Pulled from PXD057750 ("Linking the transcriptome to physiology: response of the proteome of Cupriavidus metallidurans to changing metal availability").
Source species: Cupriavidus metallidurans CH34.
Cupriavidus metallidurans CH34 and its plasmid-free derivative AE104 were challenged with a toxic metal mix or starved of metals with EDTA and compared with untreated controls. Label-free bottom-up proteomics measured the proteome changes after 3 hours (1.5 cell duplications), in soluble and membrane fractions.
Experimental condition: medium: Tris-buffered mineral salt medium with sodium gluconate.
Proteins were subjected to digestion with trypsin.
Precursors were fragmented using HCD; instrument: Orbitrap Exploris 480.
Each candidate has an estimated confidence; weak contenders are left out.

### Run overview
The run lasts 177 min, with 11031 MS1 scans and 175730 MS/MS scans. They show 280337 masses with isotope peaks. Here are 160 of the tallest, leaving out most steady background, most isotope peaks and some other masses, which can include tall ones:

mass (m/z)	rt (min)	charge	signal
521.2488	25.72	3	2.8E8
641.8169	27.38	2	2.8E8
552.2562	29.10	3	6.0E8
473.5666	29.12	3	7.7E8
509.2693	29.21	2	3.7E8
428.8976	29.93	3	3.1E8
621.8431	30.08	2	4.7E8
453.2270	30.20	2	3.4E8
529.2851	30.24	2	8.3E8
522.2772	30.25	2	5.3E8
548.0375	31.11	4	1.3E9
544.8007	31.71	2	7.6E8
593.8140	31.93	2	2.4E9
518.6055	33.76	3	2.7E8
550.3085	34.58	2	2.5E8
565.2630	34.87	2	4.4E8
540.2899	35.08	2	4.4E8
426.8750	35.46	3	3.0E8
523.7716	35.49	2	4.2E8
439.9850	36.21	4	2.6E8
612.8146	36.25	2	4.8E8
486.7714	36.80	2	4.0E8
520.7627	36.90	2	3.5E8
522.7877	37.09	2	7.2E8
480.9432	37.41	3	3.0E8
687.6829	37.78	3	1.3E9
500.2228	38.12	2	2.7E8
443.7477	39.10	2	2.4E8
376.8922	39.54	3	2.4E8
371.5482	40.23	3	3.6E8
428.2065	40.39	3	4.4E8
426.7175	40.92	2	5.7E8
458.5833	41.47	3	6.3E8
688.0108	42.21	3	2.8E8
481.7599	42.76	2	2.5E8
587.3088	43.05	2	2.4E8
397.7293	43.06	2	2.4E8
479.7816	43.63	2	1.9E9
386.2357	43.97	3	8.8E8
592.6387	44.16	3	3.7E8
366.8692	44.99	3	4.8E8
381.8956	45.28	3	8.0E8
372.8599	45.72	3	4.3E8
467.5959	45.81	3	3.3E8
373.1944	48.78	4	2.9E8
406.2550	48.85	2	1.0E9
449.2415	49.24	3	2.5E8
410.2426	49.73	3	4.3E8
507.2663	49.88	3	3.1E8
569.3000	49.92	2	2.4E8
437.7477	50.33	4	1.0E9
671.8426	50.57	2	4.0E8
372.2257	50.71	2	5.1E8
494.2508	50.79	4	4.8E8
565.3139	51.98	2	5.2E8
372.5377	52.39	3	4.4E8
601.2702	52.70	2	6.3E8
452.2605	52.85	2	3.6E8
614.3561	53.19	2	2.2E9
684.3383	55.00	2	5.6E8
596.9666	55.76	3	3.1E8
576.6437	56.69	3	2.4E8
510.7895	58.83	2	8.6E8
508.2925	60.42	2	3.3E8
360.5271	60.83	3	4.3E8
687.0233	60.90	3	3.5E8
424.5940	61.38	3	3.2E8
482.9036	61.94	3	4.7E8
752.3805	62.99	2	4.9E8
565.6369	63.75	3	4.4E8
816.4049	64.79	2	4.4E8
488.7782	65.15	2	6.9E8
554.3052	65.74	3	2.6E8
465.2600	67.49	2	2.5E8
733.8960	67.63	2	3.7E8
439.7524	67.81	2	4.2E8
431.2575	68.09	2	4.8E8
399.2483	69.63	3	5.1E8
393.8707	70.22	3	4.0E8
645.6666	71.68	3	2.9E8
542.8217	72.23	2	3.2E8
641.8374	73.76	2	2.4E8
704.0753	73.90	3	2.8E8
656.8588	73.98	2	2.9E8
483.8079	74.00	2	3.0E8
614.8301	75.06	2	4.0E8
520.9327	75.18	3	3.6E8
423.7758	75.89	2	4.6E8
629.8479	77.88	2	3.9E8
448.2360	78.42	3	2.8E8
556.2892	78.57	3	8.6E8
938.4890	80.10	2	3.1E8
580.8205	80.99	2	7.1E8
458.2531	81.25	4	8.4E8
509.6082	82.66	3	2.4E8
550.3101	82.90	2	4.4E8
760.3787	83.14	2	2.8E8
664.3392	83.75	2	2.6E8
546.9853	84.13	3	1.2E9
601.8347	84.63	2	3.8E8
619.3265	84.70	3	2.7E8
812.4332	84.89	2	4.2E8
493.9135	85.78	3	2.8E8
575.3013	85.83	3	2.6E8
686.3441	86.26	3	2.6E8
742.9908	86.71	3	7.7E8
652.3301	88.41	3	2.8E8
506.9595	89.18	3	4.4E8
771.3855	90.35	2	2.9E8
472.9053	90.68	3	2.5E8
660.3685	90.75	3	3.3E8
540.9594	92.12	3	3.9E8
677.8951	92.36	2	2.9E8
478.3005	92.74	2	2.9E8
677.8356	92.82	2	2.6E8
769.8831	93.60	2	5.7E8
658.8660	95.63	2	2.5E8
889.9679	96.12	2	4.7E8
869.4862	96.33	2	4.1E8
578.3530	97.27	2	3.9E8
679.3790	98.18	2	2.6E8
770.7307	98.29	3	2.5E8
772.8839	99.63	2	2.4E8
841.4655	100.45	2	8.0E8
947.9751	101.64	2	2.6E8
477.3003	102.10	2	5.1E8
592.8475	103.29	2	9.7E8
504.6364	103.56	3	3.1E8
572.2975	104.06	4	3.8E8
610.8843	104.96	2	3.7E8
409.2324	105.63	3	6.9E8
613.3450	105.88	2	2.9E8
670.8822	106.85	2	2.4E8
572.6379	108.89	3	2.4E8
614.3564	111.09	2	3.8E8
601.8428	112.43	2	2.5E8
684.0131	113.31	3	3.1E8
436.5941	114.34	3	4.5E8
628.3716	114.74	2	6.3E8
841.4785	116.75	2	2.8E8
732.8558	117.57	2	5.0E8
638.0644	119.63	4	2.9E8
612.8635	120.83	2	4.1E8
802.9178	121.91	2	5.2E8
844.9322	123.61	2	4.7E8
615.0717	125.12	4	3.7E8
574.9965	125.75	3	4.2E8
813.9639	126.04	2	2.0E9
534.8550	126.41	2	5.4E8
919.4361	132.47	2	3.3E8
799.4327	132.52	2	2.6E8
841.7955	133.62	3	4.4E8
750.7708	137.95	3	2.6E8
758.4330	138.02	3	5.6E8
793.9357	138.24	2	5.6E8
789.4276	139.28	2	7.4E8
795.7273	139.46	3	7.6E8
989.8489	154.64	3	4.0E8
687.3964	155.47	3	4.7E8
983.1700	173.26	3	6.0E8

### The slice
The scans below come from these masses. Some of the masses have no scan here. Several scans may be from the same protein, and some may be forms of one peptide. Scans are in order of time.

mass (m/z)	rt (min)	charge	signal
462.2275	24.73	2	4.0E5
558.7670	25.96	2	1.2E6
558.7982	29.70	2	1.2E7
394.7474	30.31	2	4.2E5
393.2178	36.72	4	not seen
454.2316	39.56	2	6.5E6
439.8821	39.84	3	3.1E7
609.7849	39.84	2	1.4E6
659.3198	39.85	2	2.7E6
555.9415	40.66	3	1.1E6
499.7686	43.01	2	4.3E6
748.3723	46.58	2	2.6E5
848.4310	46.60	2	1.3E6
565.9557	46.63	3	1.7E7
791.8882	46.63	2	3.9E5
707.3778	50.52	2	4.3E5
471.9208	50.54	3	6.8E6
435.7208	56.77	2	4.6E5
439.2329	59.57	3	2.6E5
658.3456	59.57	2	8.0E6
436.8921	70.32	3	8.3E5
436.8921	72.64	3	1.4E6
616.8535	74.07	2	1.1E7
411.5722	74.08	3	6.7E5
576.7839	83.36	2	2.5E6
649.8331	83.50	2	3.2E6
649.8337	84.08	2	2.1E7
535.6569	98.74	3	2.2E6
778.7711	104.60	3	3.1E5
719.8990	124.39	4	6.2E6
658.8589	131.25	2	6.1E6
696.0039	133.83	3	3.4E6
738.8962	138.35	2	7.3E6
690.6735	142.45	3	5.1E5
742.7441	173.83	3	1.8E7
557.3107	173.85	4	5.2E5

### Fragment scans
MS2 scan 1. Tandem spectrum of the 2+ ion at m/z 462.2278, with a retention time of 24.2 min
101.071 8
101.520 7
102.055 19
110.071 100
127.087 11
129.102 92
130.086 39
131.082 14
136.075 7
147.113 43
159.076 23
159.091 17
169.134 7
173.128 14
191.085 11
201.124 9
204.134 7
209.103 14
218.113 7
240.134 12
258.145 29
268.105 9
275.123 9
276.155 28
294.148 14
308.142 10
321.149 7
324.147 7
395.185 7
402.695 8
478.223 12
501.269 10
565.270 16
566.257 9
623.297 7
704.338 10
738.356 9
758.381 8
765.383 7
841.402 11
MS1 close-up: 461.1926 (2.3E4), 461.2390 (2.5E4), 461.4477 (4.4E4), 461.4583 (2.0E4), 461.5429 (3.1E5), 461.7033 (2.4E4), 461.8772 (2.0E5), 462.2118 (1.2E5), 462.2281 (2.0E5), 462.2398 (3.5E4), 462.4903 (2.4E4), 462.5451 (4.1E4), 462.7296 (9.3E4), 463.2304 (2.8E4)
Candidate: TGSLGDVM(ox)K
Confidence: 98%
Labelled peaks:
| m/z | ion |
|---|---|
| 129.102 | y1-H2O |
| 130.086 | y1-NH3 |
| 131.082 | a2 |
| 147.113 | y1 |
| 159.076 | b2 |
| 218.113 | a3 |
| 240.134 | int(GSL-H2O) |
| 258.145 | int(GSL) |
| 294.148 | y2 |
| 402.695 | y8-H2O²⁺ |
| 501.269 | y5-CH4SO |
| 565.270 | y5 |
| 765.383 | y7 |

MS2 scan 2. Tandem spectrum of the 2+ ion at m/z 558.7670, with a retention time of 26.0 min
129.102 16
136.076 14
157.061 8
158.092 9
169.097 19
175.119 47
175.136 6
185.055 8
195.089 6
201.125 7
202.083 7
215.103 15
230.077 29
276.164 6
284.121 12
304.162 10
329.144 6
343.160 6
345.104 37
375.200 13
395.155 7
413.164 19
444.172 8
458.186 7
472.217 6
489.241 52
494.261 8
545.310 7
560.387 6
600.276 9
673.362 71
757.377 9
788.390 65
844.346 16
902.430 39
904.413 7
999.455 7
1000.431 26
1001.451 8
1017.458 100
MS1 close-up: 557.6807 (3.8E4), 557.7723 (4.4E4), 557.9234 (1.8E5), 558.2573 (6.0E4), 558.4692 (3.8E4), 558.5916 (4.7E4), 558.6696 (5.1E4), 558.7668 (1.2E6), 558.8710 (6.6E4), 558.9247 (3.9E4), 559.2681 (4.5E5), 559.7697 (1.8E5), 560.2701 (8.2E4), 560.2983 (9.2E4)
Candidate: VN(deam)NDLANAER
Confidence: 99%
Labelled peaks:
| m/z | ion |
|---|---|
| 158.092 | y1-NH3 |
| 175.119 | y1 |
| 202.083 | int(N(deam)N-CO) |
| 215.103 | b2 |
| 230.077 | int(N(deam)N) |
| 304.162 | y2 |
| 329.144 | b3 |
| 343.160 | int(NDL) |
| 345.104 | int(N(deam)ND) |
| 375.200 | y3 |
| 444.172 | b4 |
| 458.186 | int(N(deam)NDL) |
| 472.217 | y4-NH3 |
| 489.241 | y4 |
| 673.362 | y6 |
| 788.390 | y7 |
| 902.430 | y8 |
| 999.455 | y9-H2O |
| 1000.431 | y9-NH3 |
| 1017.458 | y9 |

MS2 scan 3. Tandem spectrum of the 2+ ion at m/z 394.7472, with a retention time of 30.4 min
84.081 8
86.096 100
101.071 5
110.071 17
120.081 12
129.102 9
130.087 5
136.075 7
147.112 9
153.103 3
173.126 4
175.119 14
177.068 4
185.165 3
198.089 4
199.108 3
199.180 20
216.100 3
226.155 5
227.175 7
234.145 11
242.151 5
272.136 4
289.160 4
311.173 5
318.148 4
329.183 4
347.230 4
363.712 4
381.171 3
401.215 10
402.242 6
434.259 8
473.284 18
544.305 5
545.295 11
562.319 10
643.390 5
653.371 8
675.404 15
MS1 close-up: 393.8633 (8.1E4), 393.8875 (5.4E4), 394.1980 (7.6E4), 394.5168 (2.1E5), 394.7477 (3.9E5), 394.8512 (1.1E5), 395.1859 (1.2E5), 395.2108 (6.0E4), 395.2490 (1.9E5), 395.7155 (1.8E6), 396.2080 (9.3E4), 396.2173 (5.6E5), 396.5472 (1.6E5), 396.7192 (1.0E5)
Candidate: ILQSLSK
Confidence: 99%
Labelled peaks:
| m/z | ion |
|---|---|
| 84.081 | imm. K-NH3 |
| 86.096 | imm. L/I |
| 101.071 | imm. Q |
| 129.102 | y1-H2O |
| 130.087 | y1-NH3 |
| 147.112 | y1 |
| 198.089 | int(QS-H2O) |
| 199.180 | a2 |
| 216.100 | int(QS) |
| 227.175 | b2 |
| 234.145 | y2 |
| 242.151 | int(LQ) |
| 311.173 | int(LQS-H2O) |
| 329.183 | int(LQS) |
| 347.230 | y3 |
| 434.259 | y4 |
| 544.305 | y5-H2O |
| 545.295 | y5-NH3 |
| 562.319 | y5 |
| 675.404 | y6 |

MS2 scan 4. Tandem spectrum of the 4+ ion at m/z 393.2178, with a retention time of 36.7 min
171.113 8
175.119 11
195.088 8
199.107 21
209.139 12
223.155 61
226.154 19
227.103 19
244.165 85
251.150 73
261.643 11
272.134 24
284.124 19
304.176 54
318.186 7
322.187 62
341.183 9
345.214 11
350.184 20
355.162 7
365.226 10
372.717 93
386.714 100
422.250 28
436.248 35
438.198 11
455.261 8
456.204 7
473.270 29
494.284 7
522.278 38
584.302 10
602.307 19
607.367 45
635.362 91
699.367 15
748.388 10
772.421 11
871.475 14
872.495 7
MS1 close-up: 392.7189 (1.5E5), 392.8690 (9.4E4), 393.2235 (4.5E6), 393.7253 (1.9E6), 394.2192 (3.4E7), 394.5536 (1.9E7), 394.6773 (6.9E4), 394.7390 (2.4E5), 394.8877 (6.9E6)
Candidate: RDIHIHVPEGATPK
Confidence: 99%
Labelled peaks:
| m/z | ion |
|---|---|
| 171.113 | int(TP-CO) |
| 199.107 | int(TP) |
| 223.155 | int(IH-CO) |
| 226.154 | y2-H2O |
| 227.103 | int(PE) |
| 244.165 | y2 |
| 251.150 | int(IH) |
| 261.643 | b4²⁺ |
| 272.134 | b2 |
| 284.124 | int(PEG) |
| 318.186 | b5²⁺ |
| 341.183 | y7-H2O²⁺ |
| 345.214 | y3 |
| 350.184 | y7²⁺ |
| 355.162 | int(PEGA) |
| 386.714 | b6²⁺ |
| 436.248 | b7²⁺ |
| 455.261 | y5-H2O |
| 473.270 | y5 |
| 494.284 | a4 |
| 522.278 | b4 |
| 584.302 | y6-H2O |
| 602.307 | y6 |
| 607.367 | a5 |
| 635.362 | b5 |
| 699.367 | y7 |
| 772.421 | b6 |

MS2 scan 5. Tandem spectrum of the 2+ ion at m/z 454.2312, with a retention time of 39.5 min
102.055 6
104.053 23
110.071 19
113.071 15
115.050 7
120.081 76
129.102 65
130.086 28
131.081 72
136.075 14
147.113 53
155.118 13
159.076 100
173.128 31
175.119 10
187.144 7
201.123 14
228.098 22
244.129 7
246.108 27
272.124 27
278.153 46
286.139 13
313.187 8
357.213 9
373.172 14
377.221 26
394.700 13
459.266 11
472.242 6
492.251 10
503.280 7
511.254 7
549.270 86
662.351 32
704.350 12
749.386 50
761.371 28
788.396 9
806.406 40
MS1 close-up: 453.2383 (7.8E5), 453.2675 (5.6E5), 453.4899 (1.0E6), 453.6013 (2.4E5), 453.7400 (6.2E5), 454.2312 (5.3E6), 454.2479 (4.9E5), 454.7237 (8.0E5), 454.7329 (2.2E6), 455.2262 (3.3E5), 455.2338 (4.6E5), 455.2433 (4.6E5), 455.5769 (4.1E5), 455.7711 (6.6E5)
Compared with scan 1, the neutral mass is about 15.99 Da lighter. The peaks in common include that scan's b2 and y1. Shifted by that mass: scan 1's y2 to 278.153, y5 to 549.270, y7 to 749.386.
Candidate: TGSLGDVMK
Confidence: 99%
Labelled peaks:
| m/z | ion |
|---|---|
| 104.053 | imm. M |
| 129.102 | y1-H2O |
| 130.086 | y1-NH3 |
| 131.081 | a2 |
| 147.113 | y1 |
| 159.076 | b2 |
| 173.128 | int(SL-CO) |
| 201.123 | int(SL) |
| 228.098 | b3-H2O |
| 246.108 | b3 |
| 272.124 | int(GDV) |
| 278.153 | y2 |
| 286.139 | int(LGD) |
| 373.172 | int(SLGD) |
| 377.221 | y3 |
| 394.700 | y8-H2O²⁺ |
| 492.251 | y4 |
| 549.270 | y5 |
| 662.351 | y6 |
| 749.386 | y7 |
| 788.396 | y8-H2O |
| 806.406 | y8 |

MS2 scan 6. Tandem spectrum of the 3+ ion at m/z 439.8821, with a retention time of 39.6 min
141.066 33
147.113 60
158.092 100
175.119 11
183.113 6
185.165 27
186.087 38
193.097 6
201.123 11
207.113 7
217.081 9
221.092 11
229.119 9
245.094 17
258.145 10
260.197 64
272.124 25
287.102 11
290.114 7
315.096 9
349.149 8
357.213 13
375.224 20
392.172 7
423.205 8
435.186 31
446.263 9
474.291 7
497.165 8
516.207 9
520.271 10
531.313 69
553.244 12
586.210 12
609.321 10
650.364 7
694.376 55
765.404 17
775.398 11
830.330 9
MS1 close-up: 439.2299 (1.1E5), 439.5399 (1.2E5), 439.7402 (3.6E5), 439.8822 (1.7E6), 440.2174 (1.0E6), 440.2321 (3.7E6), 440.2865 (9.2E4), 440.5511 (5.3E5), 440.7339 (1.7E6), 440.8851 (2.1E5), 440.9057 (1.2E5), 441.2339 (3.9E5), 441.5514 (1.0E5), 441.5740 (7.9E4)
Candidate: VLDEDHYGLEK
Confidence: 90%
Labelled peaks:
| m/z | ion |
|---|---|
| 147.113 | y1 |
| 185.165 | a2 |
| 258.145 | y2-H2O |
| 446.263 | y4 |
| 553.244 | y9²⁺ |
| 609.321 | y5 |

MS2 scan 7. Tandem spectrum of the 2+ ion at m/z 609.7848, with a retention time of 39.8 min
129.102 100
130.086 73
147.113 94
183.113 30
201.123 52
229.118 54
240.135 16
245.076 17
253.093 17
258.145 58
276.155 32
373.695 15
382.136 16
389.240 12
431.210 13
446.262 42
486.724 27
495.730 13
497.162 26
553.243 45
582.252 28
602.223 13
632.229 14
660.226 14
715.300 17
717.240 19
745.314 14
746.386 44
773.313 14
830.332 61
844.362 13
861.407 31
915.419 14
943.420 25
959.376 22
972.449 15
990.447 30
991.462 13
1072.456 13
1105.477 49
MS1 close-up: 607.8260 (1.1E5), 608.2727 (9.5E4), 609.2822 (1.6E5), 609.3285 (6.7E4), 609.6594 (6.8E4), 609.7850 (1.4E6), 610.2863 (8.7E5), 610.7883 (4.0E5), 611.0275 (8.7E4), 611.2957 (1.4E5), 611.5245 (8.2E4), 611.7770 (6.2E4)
Compared with scan 6, this peptide measures about 99.07 Da lighter. The two peak together, so the shorter may have broken off the longer in the ion source. Recurring here: that scan's y1, y4 and y9²⁺.
Candidate: LDEDHYGLEK
Confidence: 99%
Labelled peaks:
| m/z | ion |
|---|---|
| 129.102 | y1-H2O |
| 130.086 | y1-NH3 |
| 147.113 | y1 |
| 201.123 | a2 |
| 229.118 | b2 |
| 245.076 | int(DE) |
| 253.093 | int(DH) |
| 258.145 | y2-H2O |
| 276.155 | y2 |
| 373.695 | y6²⁺ |
| 382.136 | int(EDH) |
| 389.240 | y3 |
| 431.210 | y7²⁺ |
| 446.262 | y4 |
| 486.724 | y8-H2O²⁺ |
| 495.730 | y8²⁺ |
| 497.162 | int(DEDH) |
| 553.243 | y9²⁺ |
| 745.314 | a6 |
| 746.386 | y6 |
| 773.313 | b6 |
| 830.332 | b7 |
| 861.407 | y7 |
| 915.419 | a8 |
| 943.420 | b8 |
| 972.449 | y8-H2O |
| 990.447 | y8 |
| 1072.456 | b9 |
| 1105.477 | y9 |

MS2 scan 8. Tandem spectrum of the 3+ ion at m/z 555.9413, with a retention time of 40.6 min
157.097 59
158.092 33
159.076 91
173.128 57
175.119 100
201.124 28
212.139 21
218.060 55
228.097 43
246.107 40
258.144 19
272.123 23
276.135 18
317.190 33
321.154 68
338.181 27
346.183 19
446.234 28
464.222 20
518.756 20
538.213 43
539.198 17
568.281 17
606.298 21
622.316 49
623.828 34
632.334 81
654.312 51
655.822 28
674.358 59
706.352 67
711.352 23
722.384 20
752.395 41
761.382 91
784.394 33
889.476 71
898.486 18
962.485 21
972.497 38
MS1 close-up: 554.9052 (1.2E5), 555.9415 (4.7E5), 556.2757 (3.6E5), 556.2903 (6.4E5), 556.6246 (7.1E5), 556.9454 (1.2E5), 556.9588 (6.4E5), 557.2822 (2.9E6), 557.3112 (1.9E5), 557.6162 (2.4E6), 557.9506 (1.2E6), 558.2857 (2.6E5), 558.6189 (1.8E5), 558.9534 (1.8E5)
Candidate: TGSLGDVM(ox)KESVEAAR
Confidence: 99%
Labelled peaks:
| m/z | ion |
|---|---|
| 158.092 | y1-NH3 |
| 159.076 | b2 |
| 173.128 | int(SL-CO) |
| 175.119 | y1 |
| 201.124 | int(SL) |
| 228.097 | b3-H2O |
| 246.107 | b3 |
| 258.144 | int(KE) |
| 272.123 | int(GDV) |
| 276.135 | int(M(ox)K) |
| 317.190 | y3 |
| 446.234 | y4 |
| 518.756 | y9²⁺ |
| 568.281 | y10²⁺ |
| 622.316 | y12-CH4SO²⁺ |
| 632.334 | y6 |
| 654.312 | y12²⁺ |
| 761.382 | y7 |
| 889.476 | y8 |

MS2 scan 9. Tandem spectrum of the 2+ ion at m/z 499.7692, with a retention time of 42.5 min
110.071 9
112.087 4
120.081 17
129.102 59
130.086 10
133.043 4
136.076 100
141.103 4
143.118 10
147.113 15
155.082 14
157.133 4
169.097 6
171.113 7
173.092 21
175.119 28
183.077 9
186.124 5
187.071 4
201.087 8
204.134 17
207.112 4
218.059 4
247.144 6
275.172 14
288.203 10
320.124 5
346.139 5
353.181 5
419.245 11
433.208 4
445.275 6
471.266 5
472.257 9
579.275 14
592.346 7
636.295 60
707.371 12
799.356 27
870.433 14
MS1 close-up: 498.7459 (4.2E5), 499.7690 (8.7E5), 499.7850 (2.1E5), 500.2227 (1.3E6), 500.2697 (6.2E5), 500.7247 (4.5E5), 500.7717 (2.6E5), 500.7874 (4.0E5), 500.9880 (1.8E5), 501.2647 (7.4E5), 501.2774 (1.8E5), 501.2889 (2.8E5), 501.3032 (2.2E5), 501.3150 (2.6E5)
Candidate: KYDFGLAGK
Confidence: 99%
Labelled peaks:
| m/z | ion |
|---|---|
| 120.081 | imm. F |
| 129.102 | y1-H2O |
| 130.086 | y1-NH3 |
| 136.076 | imm. Y |
| 147.113 | y1 |
| 186.124 | y2-H2O |
| 204.134 | y2 |
| 275.172 | y3 |
| 320.124 | int(DFG) |
| 433.208 | int(DFGL) |
| 445.275 | y5 |
| 592.346 | y6 |
| 707.371 | y7 |
| 870.433 | y8 |
Probably mixed in: EAYGC(cam)MIR [z=2] - y1 175.119, b2 201.087, y2 288.203, y3 419.245, y4 579.275, y5 636.295, y6 799.356

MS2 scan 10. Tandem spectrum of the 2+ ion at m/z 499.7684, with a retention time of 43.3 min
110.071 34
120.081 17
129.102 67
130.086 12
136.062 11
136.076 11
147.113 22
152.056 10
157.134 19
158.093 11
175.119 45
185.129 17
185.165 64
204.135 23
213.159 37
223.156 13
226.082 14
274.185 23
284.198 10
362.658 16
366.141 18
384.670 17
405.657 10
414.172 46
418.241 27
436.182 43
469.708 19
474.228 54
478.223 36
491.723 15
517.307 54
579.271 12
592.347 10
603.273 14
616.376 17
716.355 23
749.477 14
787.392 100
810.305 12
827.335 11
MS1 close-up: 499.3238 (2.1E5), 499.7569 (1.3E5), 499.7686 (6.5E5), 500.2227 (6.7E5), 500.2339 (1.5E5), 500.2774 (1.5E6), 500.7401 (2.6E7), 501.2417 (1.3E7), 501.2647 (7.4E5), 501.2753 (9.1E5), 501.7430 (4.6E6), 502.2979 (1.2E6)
Same precursor as scan 9. Shared peaks include that scan's y1, y2 and y6.
Candidate: KYDFGLAGK
Confidence: 90%
Labelled peaks:
| m/z | ion |
|---|---|
| 120.081 | imm. F |
| 129.102 | y1-H2O |
| 130.086 | y1-NH3 |
| 136.076 | imm. Y |
| 147.113 | y1 |
| 204.135 | y2 |
| 592.347 | y6 |

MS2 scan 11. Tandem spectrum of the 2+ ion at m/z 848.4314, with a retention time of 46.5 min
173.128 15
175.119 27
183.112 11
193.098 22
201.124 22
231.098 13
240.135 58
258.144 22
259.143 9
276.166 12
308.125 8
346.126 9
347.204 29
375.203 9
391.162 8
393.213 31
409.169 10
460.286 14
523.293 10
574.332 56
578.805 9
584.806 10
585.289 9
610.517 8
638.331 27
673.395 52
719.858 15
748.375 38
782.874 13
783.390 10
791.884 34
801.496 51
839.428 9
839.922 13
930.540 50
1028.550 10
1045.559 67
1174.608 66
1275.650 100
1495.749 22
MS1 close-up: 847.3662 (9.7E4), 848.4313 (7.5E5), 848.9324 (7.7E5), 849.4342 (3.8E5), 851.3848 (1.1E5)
Candidate: LSGYTEDEKVNIATR
Confidence: 99%
Labelled peaks:
| m/z | ion |
|---|---|
| 173.128 | a2 |
| 175.119 | y1 |
| 183.112 | b2-H2O |
| 201.124 | b2 |
| 231.098 | int(TE) |
| 240.135 | b3-H2O |
| 258.144 | b3 |
| 259.143 | y2-NH3 |
| 276.166 | y2 |
| 308.125 | int(SGY) |
| 346.126 | int(TED) |
| 347.204 | y3 |
| 409.169 | int(SGYT) |
| 460.286 | y4 |
| 523.293 | y9²⁺ |
| 574.332 | y5 |
| 578.805 | y10-H2O²⁺ |
| 638.331 | y11²⁺ |
| 673.395 | y6 |
| 719.858 | y12²⁺ |
| 748.375 | y13²⁺ |
| 782.874 | y14-H2O²⁺ |
| 791.884 | y14²⁺ |
| 801.496 | y7 |
| 839.428 | parent-H2O²⁺ |
| 839.922 | parent-NH3²⁺ |
| 930.540 | y8 |
| 1028.550 | y9-NH3 |
| 1045.559 | y9 |
| 1174.608 | y10 |
| 1275.650 | y11 |
| 1495.749 | y13 |

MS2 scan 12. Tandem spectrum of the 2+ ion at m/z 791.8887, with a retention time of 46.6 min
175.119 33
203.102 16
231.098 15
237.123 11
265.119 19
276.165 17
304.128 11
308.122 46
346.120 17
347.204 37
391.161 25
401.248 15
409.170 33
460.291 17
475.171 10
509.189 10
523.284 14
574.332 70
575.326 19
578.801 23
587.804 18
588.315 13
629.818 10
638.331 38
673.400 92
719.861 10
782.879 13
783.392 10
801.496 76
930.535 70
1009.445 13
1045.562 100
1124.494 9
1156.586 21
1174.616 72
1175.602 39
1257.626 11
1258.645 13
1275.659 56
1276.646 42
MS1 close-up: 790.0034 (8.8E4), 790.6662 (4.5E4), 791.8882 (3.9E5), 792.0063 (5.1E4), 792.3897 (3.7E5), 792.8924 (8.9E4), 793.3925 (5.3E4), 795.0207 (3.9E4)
Relative to scan 11, the neutral mass is about 113.09 Da lighter. The peaks in common include that scan's y7, y8, y9, y9²⁺, y10, y11, y11²⁺ and y12²⁺.
Candidate: SGYTEDEKVNIATR
Confidence: 99%
Labelled peaks:
| m/z | ion |
|---|---|
| 175.119 | y1 |
| 203.102 | int(TE-CO) |
| 231.098 | int(TE) |
| 237.123 | int(YT-CO) |
| 265.119 | int(YT) |
| 276.165 | y2 |
| 308.122 | b3 |
| 347.204 | y3 |
| 391.161 | b4-H2O |
| 401.248 | y7²⁺ |
| 409.170 | b4 |
| 460.291 | y4 |
| 509.189 | int(YTED) |
| 523.284 | y9²⁺ |
| 574.332 | y5 |
| 578.801 | y10-H2O²⁺ |
| 587.804 | y10²⁺ |
| 629.818 | y11-NH3²⁺ |
| 638.331 | y11²⁺ |
| 673.400 | y6 |
| 719.861 | y12²⁺ |
| 782.879 | parent-H2O²⁺ |
| 801.496 | y7 |
| 930.535 | y8 |
| 1009.445 | b9 |
| 1045.562 | y9 |
| 1156.586 | y10-H2O |
| 1174.616 | y10 |
| 1257.626 | y11-H2O |
| 1258.645 | y11-NH3 |
| 1275.659 | y11 |

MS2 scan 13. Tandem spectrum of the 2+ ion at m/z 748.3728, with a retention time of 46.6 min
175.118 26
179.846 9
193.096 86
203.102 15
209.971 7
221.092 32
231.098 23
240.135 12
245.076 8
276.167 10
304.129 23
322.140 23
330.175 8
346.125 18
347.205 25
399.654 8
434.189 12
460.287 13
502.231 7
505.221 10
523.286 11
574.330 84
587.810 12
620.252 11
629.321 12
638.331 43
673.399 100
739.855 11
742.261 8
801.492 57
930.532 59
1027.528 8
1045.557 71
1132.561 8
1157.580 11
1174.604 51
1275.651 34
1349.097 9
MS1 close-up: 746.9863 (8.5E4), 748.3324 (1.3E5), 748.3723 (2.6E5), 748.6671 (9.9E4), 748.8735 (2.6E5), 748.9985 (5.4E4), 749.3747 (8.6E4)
Against scan 12, the neutral mass is about 87.03 Da lighter. Recurring here: scan 12's y7, y8, y9, y9²⁺, y10, y10²⁺, y11 and y11²⁺. Moved by the same mass: that scan's b3 to 221.092 (b2 here), b4 to 322.140 (b3 here).
Candidate: GYTEDEKVNIATR
Confidence: 99%
Labelled peaks:
| m/z | ion |
|---|---|
| 175.118 | y1 |
| 193.096 | a2 |
| 203.102 | int(TE-CO) |
| 221.092 | b2 |
| 231.098 | int(TE) |
| 245.076 | int(ED) |
| 276.167 | y2 |
| 304.129 | b3-H2O |
| 322.140 | b3 |
| 330.175 | y3-NH3 |
| 346.125 | int(TED) |
| 347.205 | y3 |
| 460.287 | y4 |
| 523.286 | y9²⁺ |
| 574.330 | y5 |
| 587.810 | y10²⁺ |
| 629.321 | y11-H2O²⁺ |
| 638.331 | y11²⁺ |
| 673.399 | y6 |
| 739.855 | parent-NH3²⁺ |
| 801.492 | y7 |
| 930.532 | y8 |
| 1045.557 | y9 |
| 1157.580 | y10-NH3 |
| 1174.604 | y10 |
| 1275.651 | y11 |

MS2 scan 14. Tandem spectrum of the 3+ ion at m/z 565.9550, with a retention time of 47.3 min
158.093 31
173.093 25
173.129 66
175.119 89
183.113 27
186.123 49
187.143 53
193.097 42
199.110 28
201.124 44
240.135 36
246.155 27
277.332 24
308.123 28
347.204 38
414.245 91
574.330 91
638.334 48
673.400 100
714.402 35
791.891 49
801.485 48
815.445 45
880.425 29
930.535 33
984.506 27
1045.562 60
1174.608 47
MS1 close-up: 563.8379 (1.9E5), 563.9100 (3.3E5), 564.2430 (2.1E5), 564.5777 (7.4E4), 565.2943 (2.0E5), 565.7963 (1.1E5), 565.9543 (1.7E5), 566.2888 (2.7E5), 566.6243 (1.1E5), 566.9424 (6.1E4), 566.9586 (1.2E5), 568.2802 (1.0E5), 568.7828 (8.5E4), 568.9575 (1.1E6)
Same neutral mass as scan 11, at another charge. Recurring here: that scan's y5, y6, y7, y8, y9, y10, y11²⁺ and y14²⁺.
Candidate: LSGYTEDEKVNIATR
Confidence: 99%
Labelled peaks:
| m/z | ion |
|---|---|
| 158.093 | y1-NH3 |
| 173.093 | int(AT) |
| 173.129 | a2 |
| 175.119 | y1 |
| 183.113 | b2-H2O |
| 201.124 | b2 |
| 240.135 | b3-H2O |
| 308.123 | int(SGY) |
| 347.204 | y3 |
| 574.330 | y5 |
| 638.334 | y11²⁺ |
| 673.400 | y6 |
| 791.891 | y14²⁺ |
| 801.485 | y7 |
| 930.535 | y8 |
| 1045.562 | y9 |
| 1174.608 | y10 |

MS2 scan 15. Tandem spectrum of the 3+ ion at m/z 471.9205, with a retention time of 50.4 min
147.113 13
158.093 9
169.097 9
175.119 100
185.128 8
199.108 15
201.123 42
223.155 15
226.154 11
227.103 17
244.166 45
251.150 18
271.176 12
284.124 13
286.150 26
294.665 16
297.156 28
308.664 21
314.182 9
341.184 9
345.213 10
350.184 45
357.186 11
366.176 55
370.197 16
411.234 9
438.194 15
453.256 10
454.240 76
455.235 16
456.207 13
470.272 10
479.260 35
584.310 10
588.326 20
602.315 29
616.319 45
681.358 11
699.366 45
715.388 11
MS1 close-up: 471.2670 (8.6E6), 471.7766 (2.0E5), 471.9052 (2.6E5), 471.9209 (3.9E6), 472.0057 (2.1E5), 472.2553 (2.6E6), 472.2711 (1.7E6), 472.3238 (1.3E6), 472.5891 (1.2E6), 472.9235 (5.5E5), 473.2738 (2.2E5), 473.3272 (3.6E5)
Against scan 4, the neutral mass is about 156.10 Da lighter. Recurring here: scan 4's y2, y3, y6, y7 and y7²⁺. Moved by the same mass, divided by the ion's charge: that scan's b4 to 366.176 (b3 here), b5 to 479.260 (b4 here), b6 to 616.319 (b5 here), b6²⁺ to 308.664 (b5²⁺ here).
Candidate: DIHIHVPEGATPK
Confidence: 99%
Labelled peaks:
| m/z | ion |
|---|---|
| 147.113 | y1 |
| 199.108 | int(TP) |
| 201.123 | a2 |
| 223.155 | int(IH-CO) |
| 226.154 | y2-H2O |
| 227.103 | int(PE) |
| 244.166 | y2 |
| 251.150 | int(IH) |
| 284.124 | int(PEG) |
| 308.664 | b5²⁺ |
| 341.184 | y7-H2O²⁺ |
| 345.213 | y3 |
| 350.184 | y7²⁺ |
| 366.176 | b3 |
| 456.207 | int(PEGAT) |
| 479.260 | b4 |
| 588.326 | a5 |
| 602.315 | y6 |
| 616.319 | b5 |
| 681.358 | y7-H2O |
| 699.366 | y7 |
| 715.388 | b6 |

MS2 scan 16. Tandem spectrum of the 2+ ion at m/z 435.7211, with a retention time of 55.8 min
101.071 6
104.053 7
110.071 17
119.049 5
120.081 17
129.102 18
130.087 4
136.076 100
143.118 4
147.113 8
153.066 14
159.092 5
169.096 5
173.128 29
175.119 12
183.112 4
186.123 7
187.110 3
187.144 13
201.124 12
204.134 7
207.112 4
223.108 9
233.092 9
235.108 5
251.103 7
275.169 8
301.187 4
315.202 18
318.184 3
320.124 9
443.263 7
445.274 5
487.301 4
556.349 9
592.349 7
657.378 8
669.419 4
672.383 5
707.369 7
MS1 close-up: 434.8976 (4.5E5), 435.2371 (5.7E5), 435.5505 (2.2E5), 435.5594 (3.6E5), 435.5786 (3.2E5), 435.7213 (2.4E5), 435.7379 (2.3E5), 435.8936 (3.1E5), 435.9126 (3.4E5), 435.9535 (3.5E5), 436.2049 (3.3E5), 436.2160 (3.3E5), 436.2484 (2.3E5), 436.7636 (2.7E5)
Against scan 10, this peptide measures about 128.09 Da lighter. The peaks in common include that scan's y1, y2 and y6.
Candidate: YDFGLAGK
Confidence: 99%
Labelled peaks:
| m/z | ion |
|---|---|
| 120.081 | imm. F |
| 129.102 | y1-H2O |
| 130.087 | y1-NH3 |
| 136.076 | imm. Y |
| 147.113 | y1 |
| 186.123 | y2-H2O |
| 187.110 | y2-NH3 |
| 204.134 | y2 |
| 251.103 | a2 |
| 275.169 | y3 |
| 320.124 | int(DFG) |
| 445.274 | y5 |
| 592.349 | y6 |
| 707.369 | y7 |

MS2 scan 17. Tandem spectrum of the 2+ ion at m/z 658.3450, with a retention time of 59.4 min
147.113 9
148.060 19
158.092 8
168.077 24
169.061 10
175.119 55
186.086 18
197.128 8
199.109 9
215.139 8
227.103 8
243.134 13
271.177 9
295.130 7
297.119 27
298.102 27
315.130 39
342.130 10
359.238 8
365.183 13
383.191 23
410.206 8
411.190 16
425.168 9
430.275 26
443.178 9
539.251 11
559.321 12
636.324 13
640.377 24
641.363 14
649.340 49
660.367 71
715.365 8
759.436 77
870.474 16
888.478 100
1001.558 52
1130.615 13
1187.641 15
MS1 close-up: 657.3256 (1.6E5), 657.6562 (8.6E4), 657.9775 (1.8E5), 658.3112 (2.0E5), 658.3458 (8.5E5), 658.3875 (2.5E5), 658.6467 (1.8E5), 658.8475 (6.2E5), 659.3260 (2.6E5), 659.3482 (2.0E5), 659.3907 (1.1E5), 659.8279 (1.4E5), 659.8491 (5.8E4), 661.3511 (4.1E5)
Candidate: QGEIEVTEAAIR
Confidence: 99%
Labelled peaks:
| m/z | ion |
|---|---|
| 158.092 | a2 |
| 168.077 | b2-H2O |
| 169.061 | b2-NH3 |
| 175.119 | y1 |
| 186.086 | b2 |
| 215.139 | int(EI-CO) |
| 243.134 | int(EI) |
| 271.177 | y2-NH3 |
| 297.119 | b3-H2O |
| 298.102 | b3-NH3 |
| 315.130 | b3 |
| 359.238 | y3 |
| 410.206 | b4-H2O |
| 411.190 | b4-NH3 |
| 430.275 | y4 |
| 539.251 | b5-H2O |
| 559.321 | y5 |
| 649.340 | parent-H2O²⁺ |
| 660.367 | y6 |
| 759.436 | y7 |
| 870.474 | y8-H2O |
| 888.478 | y8 |
| 1001.558 | y9 |
| 1130.615 | y10 |
| 1187.641 | y11 |

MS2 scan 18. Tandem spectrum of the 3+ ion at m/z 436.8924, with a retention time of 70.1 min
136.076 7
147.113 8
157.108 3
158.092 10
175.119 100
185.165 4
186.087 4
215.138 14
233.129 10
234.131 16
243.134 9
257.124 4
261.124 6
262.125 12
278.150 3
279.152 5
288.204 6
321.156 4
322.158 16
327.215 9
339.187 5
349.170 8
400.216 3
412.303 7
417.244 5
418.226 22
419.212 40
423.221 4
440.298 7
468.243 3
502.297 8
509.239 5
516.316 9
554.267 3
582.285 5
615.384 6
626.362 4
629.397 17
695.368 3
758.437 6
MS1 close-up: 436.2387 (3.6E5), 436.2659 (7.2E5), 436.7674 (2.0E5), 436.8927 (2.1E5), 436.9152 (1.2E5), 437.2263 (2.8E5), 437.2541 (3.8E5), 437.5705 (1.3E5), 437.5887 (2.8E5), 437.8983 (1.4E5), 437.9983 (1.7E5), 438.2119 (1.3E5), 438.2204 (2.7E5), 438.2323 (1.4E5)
Candidate: not identified

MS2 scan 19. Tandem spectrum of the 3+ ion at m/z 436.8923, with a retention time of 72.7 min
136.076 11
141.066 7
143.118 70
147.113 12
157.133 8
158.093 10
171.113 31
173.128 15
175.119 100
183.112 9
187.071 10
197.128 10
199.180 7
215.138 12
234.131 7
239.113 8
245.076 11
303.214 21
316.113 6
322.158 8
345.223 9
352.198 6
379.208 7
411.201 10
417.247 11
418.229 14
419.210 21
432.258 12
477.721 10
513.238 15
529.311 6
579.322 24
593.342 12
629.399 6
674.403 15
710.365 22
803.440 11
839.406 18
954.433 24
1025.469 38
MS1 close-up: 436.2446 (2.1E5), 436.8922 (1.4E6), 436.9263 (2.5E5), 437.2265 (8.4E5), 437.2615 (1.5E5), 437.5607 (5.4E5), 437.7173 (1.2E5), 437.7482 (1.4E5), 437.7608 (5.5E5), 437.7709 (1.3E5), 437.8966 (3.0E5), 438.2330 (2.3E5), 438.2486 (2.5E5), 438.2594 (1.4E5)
Candidate: LGIADEMFEKR
Confidence: 99%
Labelled peaks:
| m/z | ion |
|---|---|
| 143.118 | a2 |
| 158.093 | y1-NH3 |
| 171.113 | b2 |
| 175.119 | y1 |
| 187.071 | int(AD) |
| 245.076 | int(DE) |
| 303.214 | y2 |
| 316.113 | int(ADE) |
| 411.201 | y6-H2O²⁺ |
| 432.258 | y3 |
| 477.721 | y7²⁺ |
| 513.238 | y8²⁺ |
| 579.322 | y4 |
| 710.365 | y5 |
| 839.406 | y6 |
| 954.433 | y7 |
| 1025.469 | y8 |

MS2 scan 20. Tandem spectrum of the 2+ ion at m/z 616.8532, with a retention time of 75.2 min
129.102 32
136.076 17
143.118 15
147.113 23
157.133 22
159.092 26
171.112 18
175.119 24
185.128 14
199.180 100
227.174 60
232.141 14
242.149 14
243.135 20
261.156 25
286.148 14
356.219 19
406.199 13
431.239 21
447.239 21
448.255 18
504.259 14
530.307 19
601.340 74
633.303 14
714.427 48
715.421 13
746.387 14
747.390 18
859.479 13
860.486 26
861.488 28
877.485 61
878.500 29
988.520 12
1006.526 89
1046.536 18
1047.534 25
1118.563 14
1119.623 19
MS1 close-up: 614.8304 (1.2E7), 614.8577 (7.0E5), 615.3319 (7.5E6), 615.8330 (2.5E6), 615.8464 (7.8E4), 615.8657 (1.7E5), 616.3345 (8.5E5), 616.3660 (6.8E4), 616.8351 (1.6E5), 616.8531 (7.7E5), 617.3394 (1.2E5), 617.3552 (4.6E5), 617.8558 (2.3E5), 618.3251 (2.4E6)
Candidate: ILEYLAVQQR
Confidence: 99%
Labelled peaks:
| m/z | ion |
|---|---|
| 136.076 | imm. Y |
| 143.118 | int(AV-CO) |
| 157.133 | int(LA-CO) |
| 171.112 | int(AV) |
| 175.119 | y1 |
| 185.128 | int(LA) |
| 199.180 | a2 |
| 227.174 | b2 |
| 243.135 | int(LE) |
| 286.148 | y2-NH3 |
| 356.219 | b3 |
| 406.199 | int(LEY) |
| 431.239 | y3 |
| 530.307 | y4 |
| 601.340 | y5 |
| 714.427 | y6 |
| 877.485 | y7 |
| 988.520 | y8-H2O |
| 1006.526 | y8 |
| 1119.623 | y9 |

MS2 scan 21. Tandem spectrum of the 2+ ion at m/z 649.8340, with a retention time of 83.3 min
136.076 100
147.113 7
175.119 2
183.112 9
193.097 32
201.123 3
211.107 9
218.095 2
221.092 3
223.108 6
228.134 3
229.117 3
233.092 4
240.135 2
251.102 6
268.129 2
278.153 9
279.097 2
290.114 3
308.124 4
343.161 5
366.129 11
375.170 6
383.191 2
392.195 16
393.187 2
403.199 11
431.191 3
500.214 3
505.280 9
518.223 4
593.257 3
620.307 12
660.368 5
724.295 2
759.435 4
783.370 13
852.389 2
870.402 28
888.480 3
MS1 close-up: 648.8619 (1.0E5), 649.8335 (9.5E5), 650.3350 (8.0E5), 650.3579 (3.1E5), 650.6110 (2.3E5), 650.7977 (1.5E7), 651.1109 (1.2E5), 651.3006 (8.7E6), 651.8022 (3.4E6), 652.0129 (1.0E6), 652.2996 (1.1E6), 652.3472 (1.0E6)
Against scan 17, this peptide measures about 17.02 Da lighter. Shared peaks include that scan's y1, y6, y7 and y8.
Candidate: (pyro)-QGEIEVTEAAIR
Confidence: 90%
Labelled peaks:
| m/z | ion |
|---|---|
| 175.119 | y1 |
| 660.368 | y6 |
| 759.435 | y7 |
| 888.480 | y8 |

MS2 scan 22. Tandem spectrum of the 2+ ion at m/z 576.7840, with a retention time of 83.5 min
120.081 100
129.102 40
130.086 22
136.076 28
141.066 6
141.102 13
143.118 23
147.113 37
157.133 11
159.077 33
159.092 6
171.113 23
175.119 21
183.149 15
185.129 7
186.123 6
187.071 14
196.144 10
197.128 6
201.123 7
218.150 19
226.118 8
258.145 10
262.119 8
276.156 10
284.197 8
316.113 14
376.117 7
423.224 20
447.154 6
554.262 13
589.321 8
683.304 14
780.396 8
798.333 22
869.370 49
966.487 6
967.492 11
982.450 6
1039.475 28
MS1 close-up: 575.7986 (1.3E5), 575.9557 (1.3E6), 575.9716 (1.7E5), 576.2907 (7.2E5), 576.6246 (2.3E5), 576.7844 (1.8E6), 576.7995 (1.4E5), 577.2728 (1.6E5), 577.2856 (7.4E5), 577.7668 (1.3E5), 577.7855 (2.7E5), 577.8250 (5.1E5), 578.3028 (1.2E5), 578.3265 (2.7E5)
Against scan 19, this peptide measures about 156.10 Da lighter. Recurring here: that scan's b2. Shifted by that mass: scan 19's y2 to 147.113 (y1 here), y3 to 276.156 (y2 here), y4 to 423.224 (y3 here), y5 to 554.262 (y4 here), y6 to 683.304 (y5 here).
Candidate: LGIADEMFEK
Confidence: 99%
Labelled peaks:
| m/z | ion |
|---|---|
| 120.081 | imm. F |
| 129.102 | y1-H2O |
| 130.086 | y1-NH3 |
| 143.118 | a2 |
| 147.113 | y1 |
| 157.133 | int(IA-CO) |
| 159.077 | int(AD-CO) |
| 171.113 | b2 |
| 185.129 | int(IA) |
| 187.071 | int(AD) |
| 258.145 | y2-H2O |
| 276.156 | y2 |
| 284.197 | b3 |
| 316.113 | int(ADE) |
| 376.117 | int(DEM) |
| 423.224 | y3 |
| 447.154 | int(ADEM) |
| 554.262 | y4 |
| 683.304 | y5 |
| 798.333 | y6 |
| 869.370 | y7 |
| 982.450 | y8 |
| 1039.475 | y9 |

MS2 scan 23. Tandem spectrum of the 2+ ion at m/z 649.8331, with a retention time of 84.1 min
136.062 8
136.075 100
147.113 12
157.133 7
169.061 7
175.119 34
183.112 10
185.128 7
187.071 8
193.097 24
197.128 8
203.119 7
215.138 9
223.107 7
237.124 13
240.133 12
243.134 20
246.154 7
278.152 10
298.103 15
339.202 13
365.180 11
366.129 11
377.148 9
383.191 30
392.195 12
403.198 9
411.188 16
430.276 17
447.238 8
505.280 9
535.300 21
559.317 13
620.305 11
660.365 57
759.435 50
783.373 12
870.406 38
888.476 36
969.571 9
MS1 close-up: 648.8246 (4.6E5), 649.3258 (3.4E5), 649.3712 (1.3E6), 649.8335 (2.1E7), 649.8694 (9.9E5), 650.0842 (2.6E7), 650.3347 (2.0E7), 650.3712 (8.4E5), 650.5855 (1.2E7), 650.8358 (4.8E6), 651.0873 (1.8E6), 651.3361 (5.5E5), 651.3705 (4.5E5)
Same precursor as scan 21. The peaks in common include that scan's y1, y6, y7 and y8.
Candidate: (pyro)-QGEIEVTEAAIR
Confidence: 99%
Labelled peaks:
| m/z | ion |
|---|---|
| 169.061 | b2 |
| 175.119 | y1 |
| 298.103 | b3 |
| 383.191 | a4 |
| 411.188 | b4 |
| 430.276 | y4 |
| 559.317 | y5 |
| 660.365 | y6 |
| 759.435 | y7 |
| 888.476 | y8 |

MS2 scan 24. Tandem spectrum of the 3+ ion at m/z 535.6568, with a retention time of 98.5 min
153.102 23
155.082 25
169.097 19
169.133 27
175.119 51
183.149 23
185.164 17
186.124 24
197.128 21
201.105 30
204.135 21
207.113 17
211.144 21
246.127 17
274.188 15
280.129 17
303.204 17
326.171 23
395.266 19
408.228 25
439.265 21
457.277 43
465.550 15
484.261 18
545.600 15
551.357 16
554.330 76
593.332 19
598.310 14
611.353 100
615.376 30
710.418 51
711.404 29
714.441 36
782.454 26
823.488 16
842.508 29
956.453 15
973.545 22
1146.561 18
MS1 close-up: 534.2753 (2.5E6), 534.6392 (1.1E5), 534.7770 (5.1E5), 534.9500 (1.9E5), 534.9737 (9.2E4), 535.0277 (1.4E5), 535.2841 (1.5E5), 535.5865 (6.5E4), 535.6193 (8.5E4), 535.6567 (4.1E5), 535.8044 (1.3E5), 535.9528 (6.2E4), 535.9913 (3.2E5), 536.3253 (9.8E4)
Candidate: VKAPILC(cam)LVGPPGVGK
Confidence: 90%
Labelled peaks:
| m/z | ion |
|---|---|
| 186.124 | y2-H2O |
| 204.135 | y2 |
| 211.144 | b2-NH3 |
| 303.204 | y3 |
| 395.266 | int(APIL) |
| 439.265 | b8-H2O²⁺ |
| 457.277 | y5 |
| 484.261 | int(PILC(cam)) |
| 554.330 | y6 |
| 611.353 | y7 |
| 710.418 | y8 |
| 782.454 | b7 |
| 823.488 | y9 |

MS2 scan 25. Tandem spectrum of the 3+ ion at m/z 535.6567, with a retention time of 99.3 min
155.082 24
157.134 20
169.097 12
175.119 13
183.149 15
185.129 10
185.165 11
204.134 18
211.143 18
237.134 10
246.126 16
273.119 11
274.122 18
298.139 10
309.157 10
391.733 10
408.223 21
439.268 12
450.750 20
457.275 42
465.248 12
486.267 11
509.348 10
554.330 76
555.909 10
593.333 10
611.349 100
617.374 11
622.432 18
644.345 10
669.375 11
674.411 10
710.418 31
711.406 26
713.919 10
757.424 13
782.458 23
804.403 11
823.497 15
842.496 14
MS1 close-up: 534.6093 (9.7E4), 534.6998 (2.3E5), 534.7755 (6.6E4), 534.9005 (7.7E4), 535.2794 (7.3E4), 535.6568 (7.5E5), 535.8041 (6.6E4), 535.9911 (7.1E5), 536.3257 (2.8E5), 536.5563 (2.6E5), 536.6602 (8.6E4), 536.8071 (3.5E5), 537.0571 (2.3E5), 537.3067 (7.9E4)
Same precursor as scan 24. Shared peaks include scan 24's b7, y2, y5, y6, y7, y8 and y9.
Candidate: VKAPILC(cam)LVGPPGVGK
Confidence: 99%
Labelled peaks:
| m/z | ion |
|---|---|
| 155.082 | int(GP) |
| 169.097 | int(AP) |
| 204.134 | y2 |
| 211.143 | b2-NH3 |
| 246.126 | int(LC(cam)-CO) |
| 274.122 | int(LC(cam)) |
| 309.157 | int(GPPG) |
| 391.733 | b7²⁺ |
| 408.223 | int(PPGVG) |
| 439.268 | b8-H2O²⁺ |
| 457.275 | y5 |
| 509.348 | b5 |
| 554.330 | y6 |
| 611.349 | y7 |
| 622.432 | b6 |
| 710.418 | y8 |
| 782.458 | b7 |
| 823.497 | y9 |

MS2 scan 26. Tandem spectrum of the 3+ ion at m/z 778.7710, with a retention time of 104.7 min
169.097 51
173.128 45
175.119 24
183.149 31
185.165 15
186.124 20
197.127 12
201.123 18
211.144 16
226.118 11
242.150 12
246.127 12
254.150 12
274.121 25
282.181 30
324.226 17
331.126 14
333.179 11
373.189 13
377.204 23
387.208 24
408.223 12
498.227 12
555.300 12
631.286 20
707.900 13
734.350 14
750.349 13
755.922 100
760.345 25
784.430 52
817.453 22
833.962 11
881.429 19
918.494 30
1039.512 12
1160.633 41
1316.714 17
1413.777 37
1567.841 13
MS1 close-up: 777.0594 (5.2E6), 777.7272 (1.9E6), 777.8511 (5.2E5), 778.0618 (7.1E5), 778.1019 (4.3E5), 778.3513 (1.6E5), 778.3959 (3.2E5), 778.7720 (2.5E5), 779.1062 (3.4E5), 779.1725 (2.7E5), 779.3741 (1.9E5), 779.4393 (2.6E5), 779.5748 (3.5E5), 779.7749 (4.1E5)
Candidate: APILC(cam)LVGPPGVGK(cam)TSLGQSVAR
Confidence: 75%
Labelled peaks:
| m/z | ion |
|---|---|
| 169.097 | b2 |
| 173.128 | int(SL-CO) |
| 175.119 | y1 |
| 183.149 | int(PI-CO) |
| 201.123 | int(SL) |
| 211.144 | int(PI) |
| 246.127 | int(LC(cam)-CO) |
| 254.150 | int(VGP) |
| 274.121 | int(LC(cam)) |
| 282.181 | b3 |
| 324.226 | int(PIL) |
| 373.189 | int(C(cam)LV) |
| 387.208 | int(ILC(cam)) |
| 408.223 | int(PPGVG) |
| 555.300 | b5 |
| 755.922 | y15²⁺ |
| 784.430 | y16²⁺ |
| 817.453 | y8 |
| 833.962 | y17²⁺ |
| 918.494 | y9 |
| 1160.633 | y11 |
| 1316.714 | y13 |
| 1413.777 | y14 |
| 1567.841 | y16 |

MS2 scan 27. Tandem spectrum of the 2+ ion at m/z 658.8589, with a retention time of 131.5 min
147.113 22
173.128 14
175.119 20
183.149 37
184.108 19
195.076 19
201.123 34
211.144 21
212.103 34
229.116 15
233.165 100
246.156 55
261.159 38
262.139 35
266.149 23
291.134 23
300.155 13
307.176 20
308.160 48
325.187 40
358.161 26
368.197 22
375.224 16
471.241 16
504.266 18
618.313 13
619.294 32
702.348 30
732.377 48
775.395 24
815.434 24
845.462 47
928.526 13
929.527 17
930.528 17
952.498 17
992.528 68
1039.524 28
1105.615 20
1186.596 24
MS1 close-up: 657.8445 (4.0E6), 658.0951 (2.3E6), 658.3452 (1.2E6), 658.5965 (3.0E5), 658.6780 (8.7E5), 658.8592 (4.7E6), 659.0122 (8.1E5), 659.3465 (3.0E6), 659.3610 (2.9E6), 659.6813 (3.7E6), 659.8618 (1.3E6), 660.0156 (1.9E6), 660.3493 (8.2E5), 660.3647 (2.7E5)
Candidate: NPLFLLDEIDK
Confidence: 99%
Labelled peaks:
| m/z | ion |
|---|---|
| 147.113 | y1 |
| 183.149 | int(PL-CO) |
| 184.108 | a2 |
| 195.076 | b2-NH3 |
| 201.123 | int(LD-CO) |
| 211.144 | int(PL) |
| 212.103 | b2 |
| 229.116 | int(LD) |
| 262.139 | y2 |
| 307.176 | b3-H2O |
| 308.160 | b3-NH3 |
| 325.187 | b3 |
| 358.161 | int(LDE) |
| 375.224 | y3 |
| 471.241 | int(LLDE) |
| 504.266 | y4 |
| 619.294 | y5 |
| 732.377 | y6 |
| 845.462 | y7 |
| 992.528 | y8 |
| 1105.615 | y9 |
Probably mixed in: FIESLSLFSHLANVGDAR [z=3] - y1 175.119, y2 246.156, b2 261.159, y7 702.348, y8 815.434, y9 952.498, y10 1039.524, y11 1186.596

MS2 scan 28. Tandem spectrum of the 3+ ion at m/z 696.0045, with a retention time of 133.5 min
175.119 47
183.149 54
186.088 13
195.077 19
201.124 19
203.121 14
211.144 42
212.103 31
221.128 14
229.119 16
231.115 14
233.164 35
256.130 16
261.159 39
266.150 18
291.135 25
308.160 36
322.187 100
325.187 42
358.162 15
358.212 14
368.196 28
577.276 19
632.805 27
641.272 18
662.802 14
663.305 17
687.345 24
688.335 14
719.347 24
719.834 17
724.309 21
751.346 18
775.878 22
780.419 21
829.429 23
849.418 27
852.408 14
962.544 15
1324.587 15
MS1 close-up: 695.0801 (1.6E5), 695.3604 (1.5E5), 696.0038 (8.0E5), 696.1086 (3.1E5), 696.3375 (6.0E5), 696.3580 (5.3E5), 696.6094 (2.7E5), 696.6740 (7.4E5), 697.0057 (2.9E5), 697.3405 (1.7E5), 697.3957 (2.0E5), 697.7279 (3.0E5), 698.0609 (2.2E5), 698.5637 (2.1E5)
Candidate: NPLFLLDEIDKM(ox)GM(ox)DFR
Confidence: 90%
Labelled peaks:
| m/z | ion |
|---|---|
| 175.119 | y1 |
| 195.077 | b2-NH3 |
| 212.103 | b2 |
| 308.160 | b3-NH3 |
| 322.187 | y2 |
| 325.187 | b3 |
| 358.162 | int(LDE) |
| 358.212 | int(PLF) |
| 577.276 | y5-CH4SO |
| 641.272 | y5 |
| 724.309 | y6-CH4SO |
| 751.346 | y12²⁺ |
| 852.408 | y7-CH4SO |
| 1324.587 | y11-CH4SO |

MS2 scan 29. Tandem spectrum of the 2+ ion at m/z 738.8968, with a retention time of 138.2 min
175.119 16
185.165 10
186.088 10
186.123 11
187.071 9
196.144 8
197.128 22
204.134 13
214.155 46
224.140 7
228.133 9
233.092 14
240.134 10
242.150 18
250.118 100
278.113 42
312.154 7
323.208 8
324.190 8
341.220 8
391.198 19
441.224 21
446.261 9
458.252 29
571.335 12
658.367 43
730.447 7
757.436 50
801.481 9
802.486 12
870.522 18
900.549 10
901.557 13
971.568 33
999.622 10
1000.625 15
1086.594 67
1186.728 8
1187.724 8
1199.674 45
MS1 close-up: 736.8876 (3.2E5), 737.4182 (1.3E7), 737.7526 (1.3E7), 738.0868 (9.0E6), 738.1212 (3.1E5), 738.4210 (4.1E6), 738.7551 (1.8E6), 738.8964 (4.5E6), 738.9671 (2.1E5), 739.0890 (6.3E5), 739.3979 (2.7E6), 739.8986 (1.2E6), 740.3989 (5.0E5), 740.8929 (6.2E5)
Candidate: NYIDTLVSLPWR
Confidence: 99%
Labelled peaks:
| m/z | ion |
|---|---|
| 175.119 | y1 |
| 250.118 | a2 |
| 278.113 | b2 |
| 391.198 | b3 |
| 441.224 | y3-NH3 |
| 458.252 | y3 |
| 571.335 | y4 |
| 658.367 | y5 |
| 757.436 | y6 |
| 870.522 | y7 |
| 971.568 | y8 |
| 1086.594 | y9 |
| 1199.674 | y10 |

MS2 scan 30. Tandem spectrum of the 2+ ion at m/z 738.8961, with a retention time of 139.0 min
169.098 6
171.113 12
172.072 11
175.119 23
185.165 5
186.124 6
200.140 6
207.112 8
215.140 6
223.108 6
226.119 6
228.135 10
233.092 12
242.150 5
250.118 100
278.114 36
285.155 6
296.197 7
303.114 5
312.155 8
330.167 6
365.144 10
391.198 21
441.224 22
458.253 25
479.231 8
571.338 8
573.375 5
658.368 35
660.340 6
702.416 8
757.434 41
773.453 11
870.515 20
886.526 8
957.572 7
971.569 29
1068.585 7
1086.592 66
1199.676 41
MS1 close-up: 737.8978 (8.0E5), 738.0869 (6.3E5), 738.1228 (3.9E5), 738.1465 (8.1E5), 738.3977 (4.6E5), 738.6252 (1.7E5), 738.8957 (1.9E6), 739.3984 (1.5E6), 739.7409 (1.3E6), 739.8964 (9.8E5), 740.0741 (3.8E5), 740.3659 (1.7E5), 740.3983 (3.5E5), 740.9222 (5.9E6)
Same precursor as scan 29. Shared peaks include scan 29's y3, y4, y5, y6, y7, y8, y9 and y10.
Candidate: NYIDTLVSLPWR
Confidence: 99%
Labelled peaks:
| m/z | ion |
|---|---|
| 175.119 | y1 |
| 215.140 | int(TL) |
| 250.118 | a2 |
| 278.114 | b2 |
| 312.155 | int(IDT-H2O) |
| 330.167 | int(IDT) |
| 391.198 | b3 |
| 441.224 | y3-NH3 |
| 458.253 | y3 |
| 571.338 | y4 |
| 658.368 | y5 |
| 757.434 | y6 |
| 870.515 | y7 |
| 971.569 | y8 |
| 1068.585 | y9-H2O |
| 1086.592 | y9 |
| 1199.676 | y10 |

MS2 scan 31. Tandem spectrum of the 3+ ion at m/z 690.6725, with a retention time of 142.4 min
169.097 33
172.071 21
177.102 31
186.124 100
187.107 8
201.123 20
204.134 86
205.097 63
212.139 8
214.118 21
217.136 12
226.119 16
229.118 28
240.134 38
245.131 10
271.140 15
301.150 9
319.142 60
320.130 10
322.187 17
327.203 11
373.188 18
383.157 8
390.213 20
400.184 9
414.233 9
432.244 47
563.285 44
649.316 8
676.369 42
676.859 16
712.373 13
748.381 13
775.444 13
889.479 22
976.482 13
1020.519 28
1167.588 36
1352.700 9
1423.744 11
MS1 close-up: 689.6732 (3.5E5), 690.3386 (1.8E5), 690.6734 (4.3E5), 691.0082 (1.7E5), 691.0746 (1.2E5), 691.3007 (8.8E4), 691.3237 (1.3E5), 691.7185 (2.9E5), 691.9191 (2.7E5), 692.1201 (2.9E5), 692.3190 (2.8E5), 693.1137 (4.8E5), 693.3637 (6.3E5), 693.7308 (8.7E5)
Candidate: NPLFLLDEIDKM(ox)GMDFR
Confidence: 35%
Alternatives: NPLFLLDEIDKMGM(ox)DFR 20%
Labelled peaks for the first candidate:
| m/z | ion |
|---|---|
| 322.187 | y2 |

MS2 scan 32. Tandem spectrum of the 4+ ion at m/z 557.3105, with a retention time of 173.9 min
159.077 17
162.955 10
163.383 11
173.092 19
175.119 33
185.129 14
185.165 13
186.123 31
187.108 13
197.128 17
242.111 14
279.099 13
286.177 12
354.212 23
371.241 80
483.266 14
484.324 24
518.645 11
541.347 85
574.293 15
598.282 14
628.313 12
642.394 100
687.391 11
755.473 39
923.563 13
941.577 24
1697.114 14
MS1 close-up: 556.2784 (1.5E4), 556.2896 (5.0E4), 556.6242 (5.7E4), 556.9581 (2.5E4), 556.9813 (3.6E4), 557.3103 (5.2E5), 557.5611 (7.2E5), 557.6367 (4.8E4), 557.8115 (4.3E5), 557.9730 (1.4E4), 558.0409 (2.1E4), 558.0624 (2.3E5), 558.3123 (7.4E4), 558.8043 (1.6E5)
Candidate: DGPSAGIAMTTALVSVLTGIPVR
Confidence: 90%
Labelled peaks:
| m/z | ion |
|---|---|
| 159.077 | int(SA) |
| 173.092 | int(TA) |
| 175.119 | y1 |
| 185.129 | int(IA) |
| 186.123 | y3²⁺ |
| 187.108 | int(VS) |
| 197.128 | int(PV) |
| 242.111 | a3 |
| 286.177 | int(TAL) |
| 354.212 | y3-NH3 |
| 371.241 | y3 |
| 484.324 | y4 |
| 541.347 | y5 |
| 598.282 | b7 |
| 642.394 | y6 |
| 755.473 | y7 |
| 923.563 | y9-H2O |
| 941.577 | y9 |

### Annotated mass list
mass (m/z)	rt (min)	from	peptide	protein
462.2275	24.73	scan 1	TGSLGDVM(ox)K	lon
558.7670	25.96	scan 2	VN(deam)NDLANAER	lon
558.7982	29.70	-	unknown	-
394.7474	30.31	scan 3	ILQSLSK	lon
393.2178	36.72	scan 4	RDIHIHVPEGATPK	lon
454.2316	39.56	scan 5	TGSLGDVMK	lon
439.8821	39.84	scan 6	VLDEDHYGLEK	lon
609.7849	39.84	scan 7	LDEDHYGLEK	lon
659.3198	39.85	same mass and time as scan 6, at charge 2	VLDEDHYGLEK	lon
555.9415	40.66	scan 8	TGSLGDVM(ox)KESVEAAR	lon
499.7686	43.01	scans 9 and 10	KYDFGLAGK	lon
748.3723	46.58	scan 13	GYTEDEKVNIATR	lon
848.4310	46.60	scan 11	LSGYTEDEKVNIATR	lon
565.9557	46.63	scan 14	LSGYTEDEKVNIATR	lon
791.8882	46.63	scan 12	SGYTEDEKVNIATR	lon
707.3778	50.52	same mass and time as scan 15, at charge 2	DIHIHVPEGATPK	lon
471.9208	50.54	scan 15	DIHIHVPEGATPK	lon
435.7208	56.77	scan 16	YDFGLAGK	lon
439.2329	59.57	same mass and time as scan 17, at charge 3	QGEIEVTEAAIR	lon
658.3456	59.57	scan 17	QGEIEVTEAAIR	lon
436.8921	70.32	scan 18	unknown	-
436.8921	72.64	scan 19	LGIADEMFEKR	lon
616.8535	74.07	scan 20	ILEYLAVQQR	lon
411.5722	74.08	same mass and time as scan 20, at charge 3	ILEYLAVQQR	lon
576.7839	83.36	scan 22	LGIADEMFEK	lon
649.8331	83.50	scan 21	(pyro)-QGEIEVTEAAIR	lon
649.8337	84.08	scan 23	(pyro)-QGEIEVTEAAIR	lon
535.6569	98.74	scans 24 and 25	VKAPILC(cam)LVGPPGVGK	lon
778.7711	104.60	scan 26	APILC(cam)LVGPPGVGK(cam)TSLGQSVAR (uncertain)	lon, if the peptide is right
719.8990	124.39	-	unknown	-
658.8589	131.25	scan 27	NPLFLLDEIDK	lon
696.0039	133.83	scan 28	NPLFLLDEIDKM(ox)GM(ox)DFR	lon
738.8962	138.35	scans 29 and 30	NYIDTLVSLPWR	lon
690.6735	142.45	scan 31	NPLFLLDEIDKM(ox)GMDFR (only a guess)	lon, if the peptide is right
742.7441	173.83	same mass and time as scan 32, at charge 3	DGPSAGIAMTTALVSVLTGIPVR	lon
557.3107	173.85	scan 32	DGPSAGIAMTTALVSVLTGIPVR	lon

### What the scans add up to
- Scans 1, 2, 3, 4, 5, 6, 7, 8, 9, 10, 11, 12, 13, 14, 15, 16, 17, 19, 20, 21, 22, 23, 24, 25, 27, 28, 29, 30 and 32: 22 peptides of Lon protease (lon, Q1LM64). These scans cover residues 295-306, 311-331, 336-345, 349-364, 408-414, 419-435, 492-506, 520-531, 585-593, 629-644 and 654-700 of its 803 residues. Scans 26 and 31 may belong here too.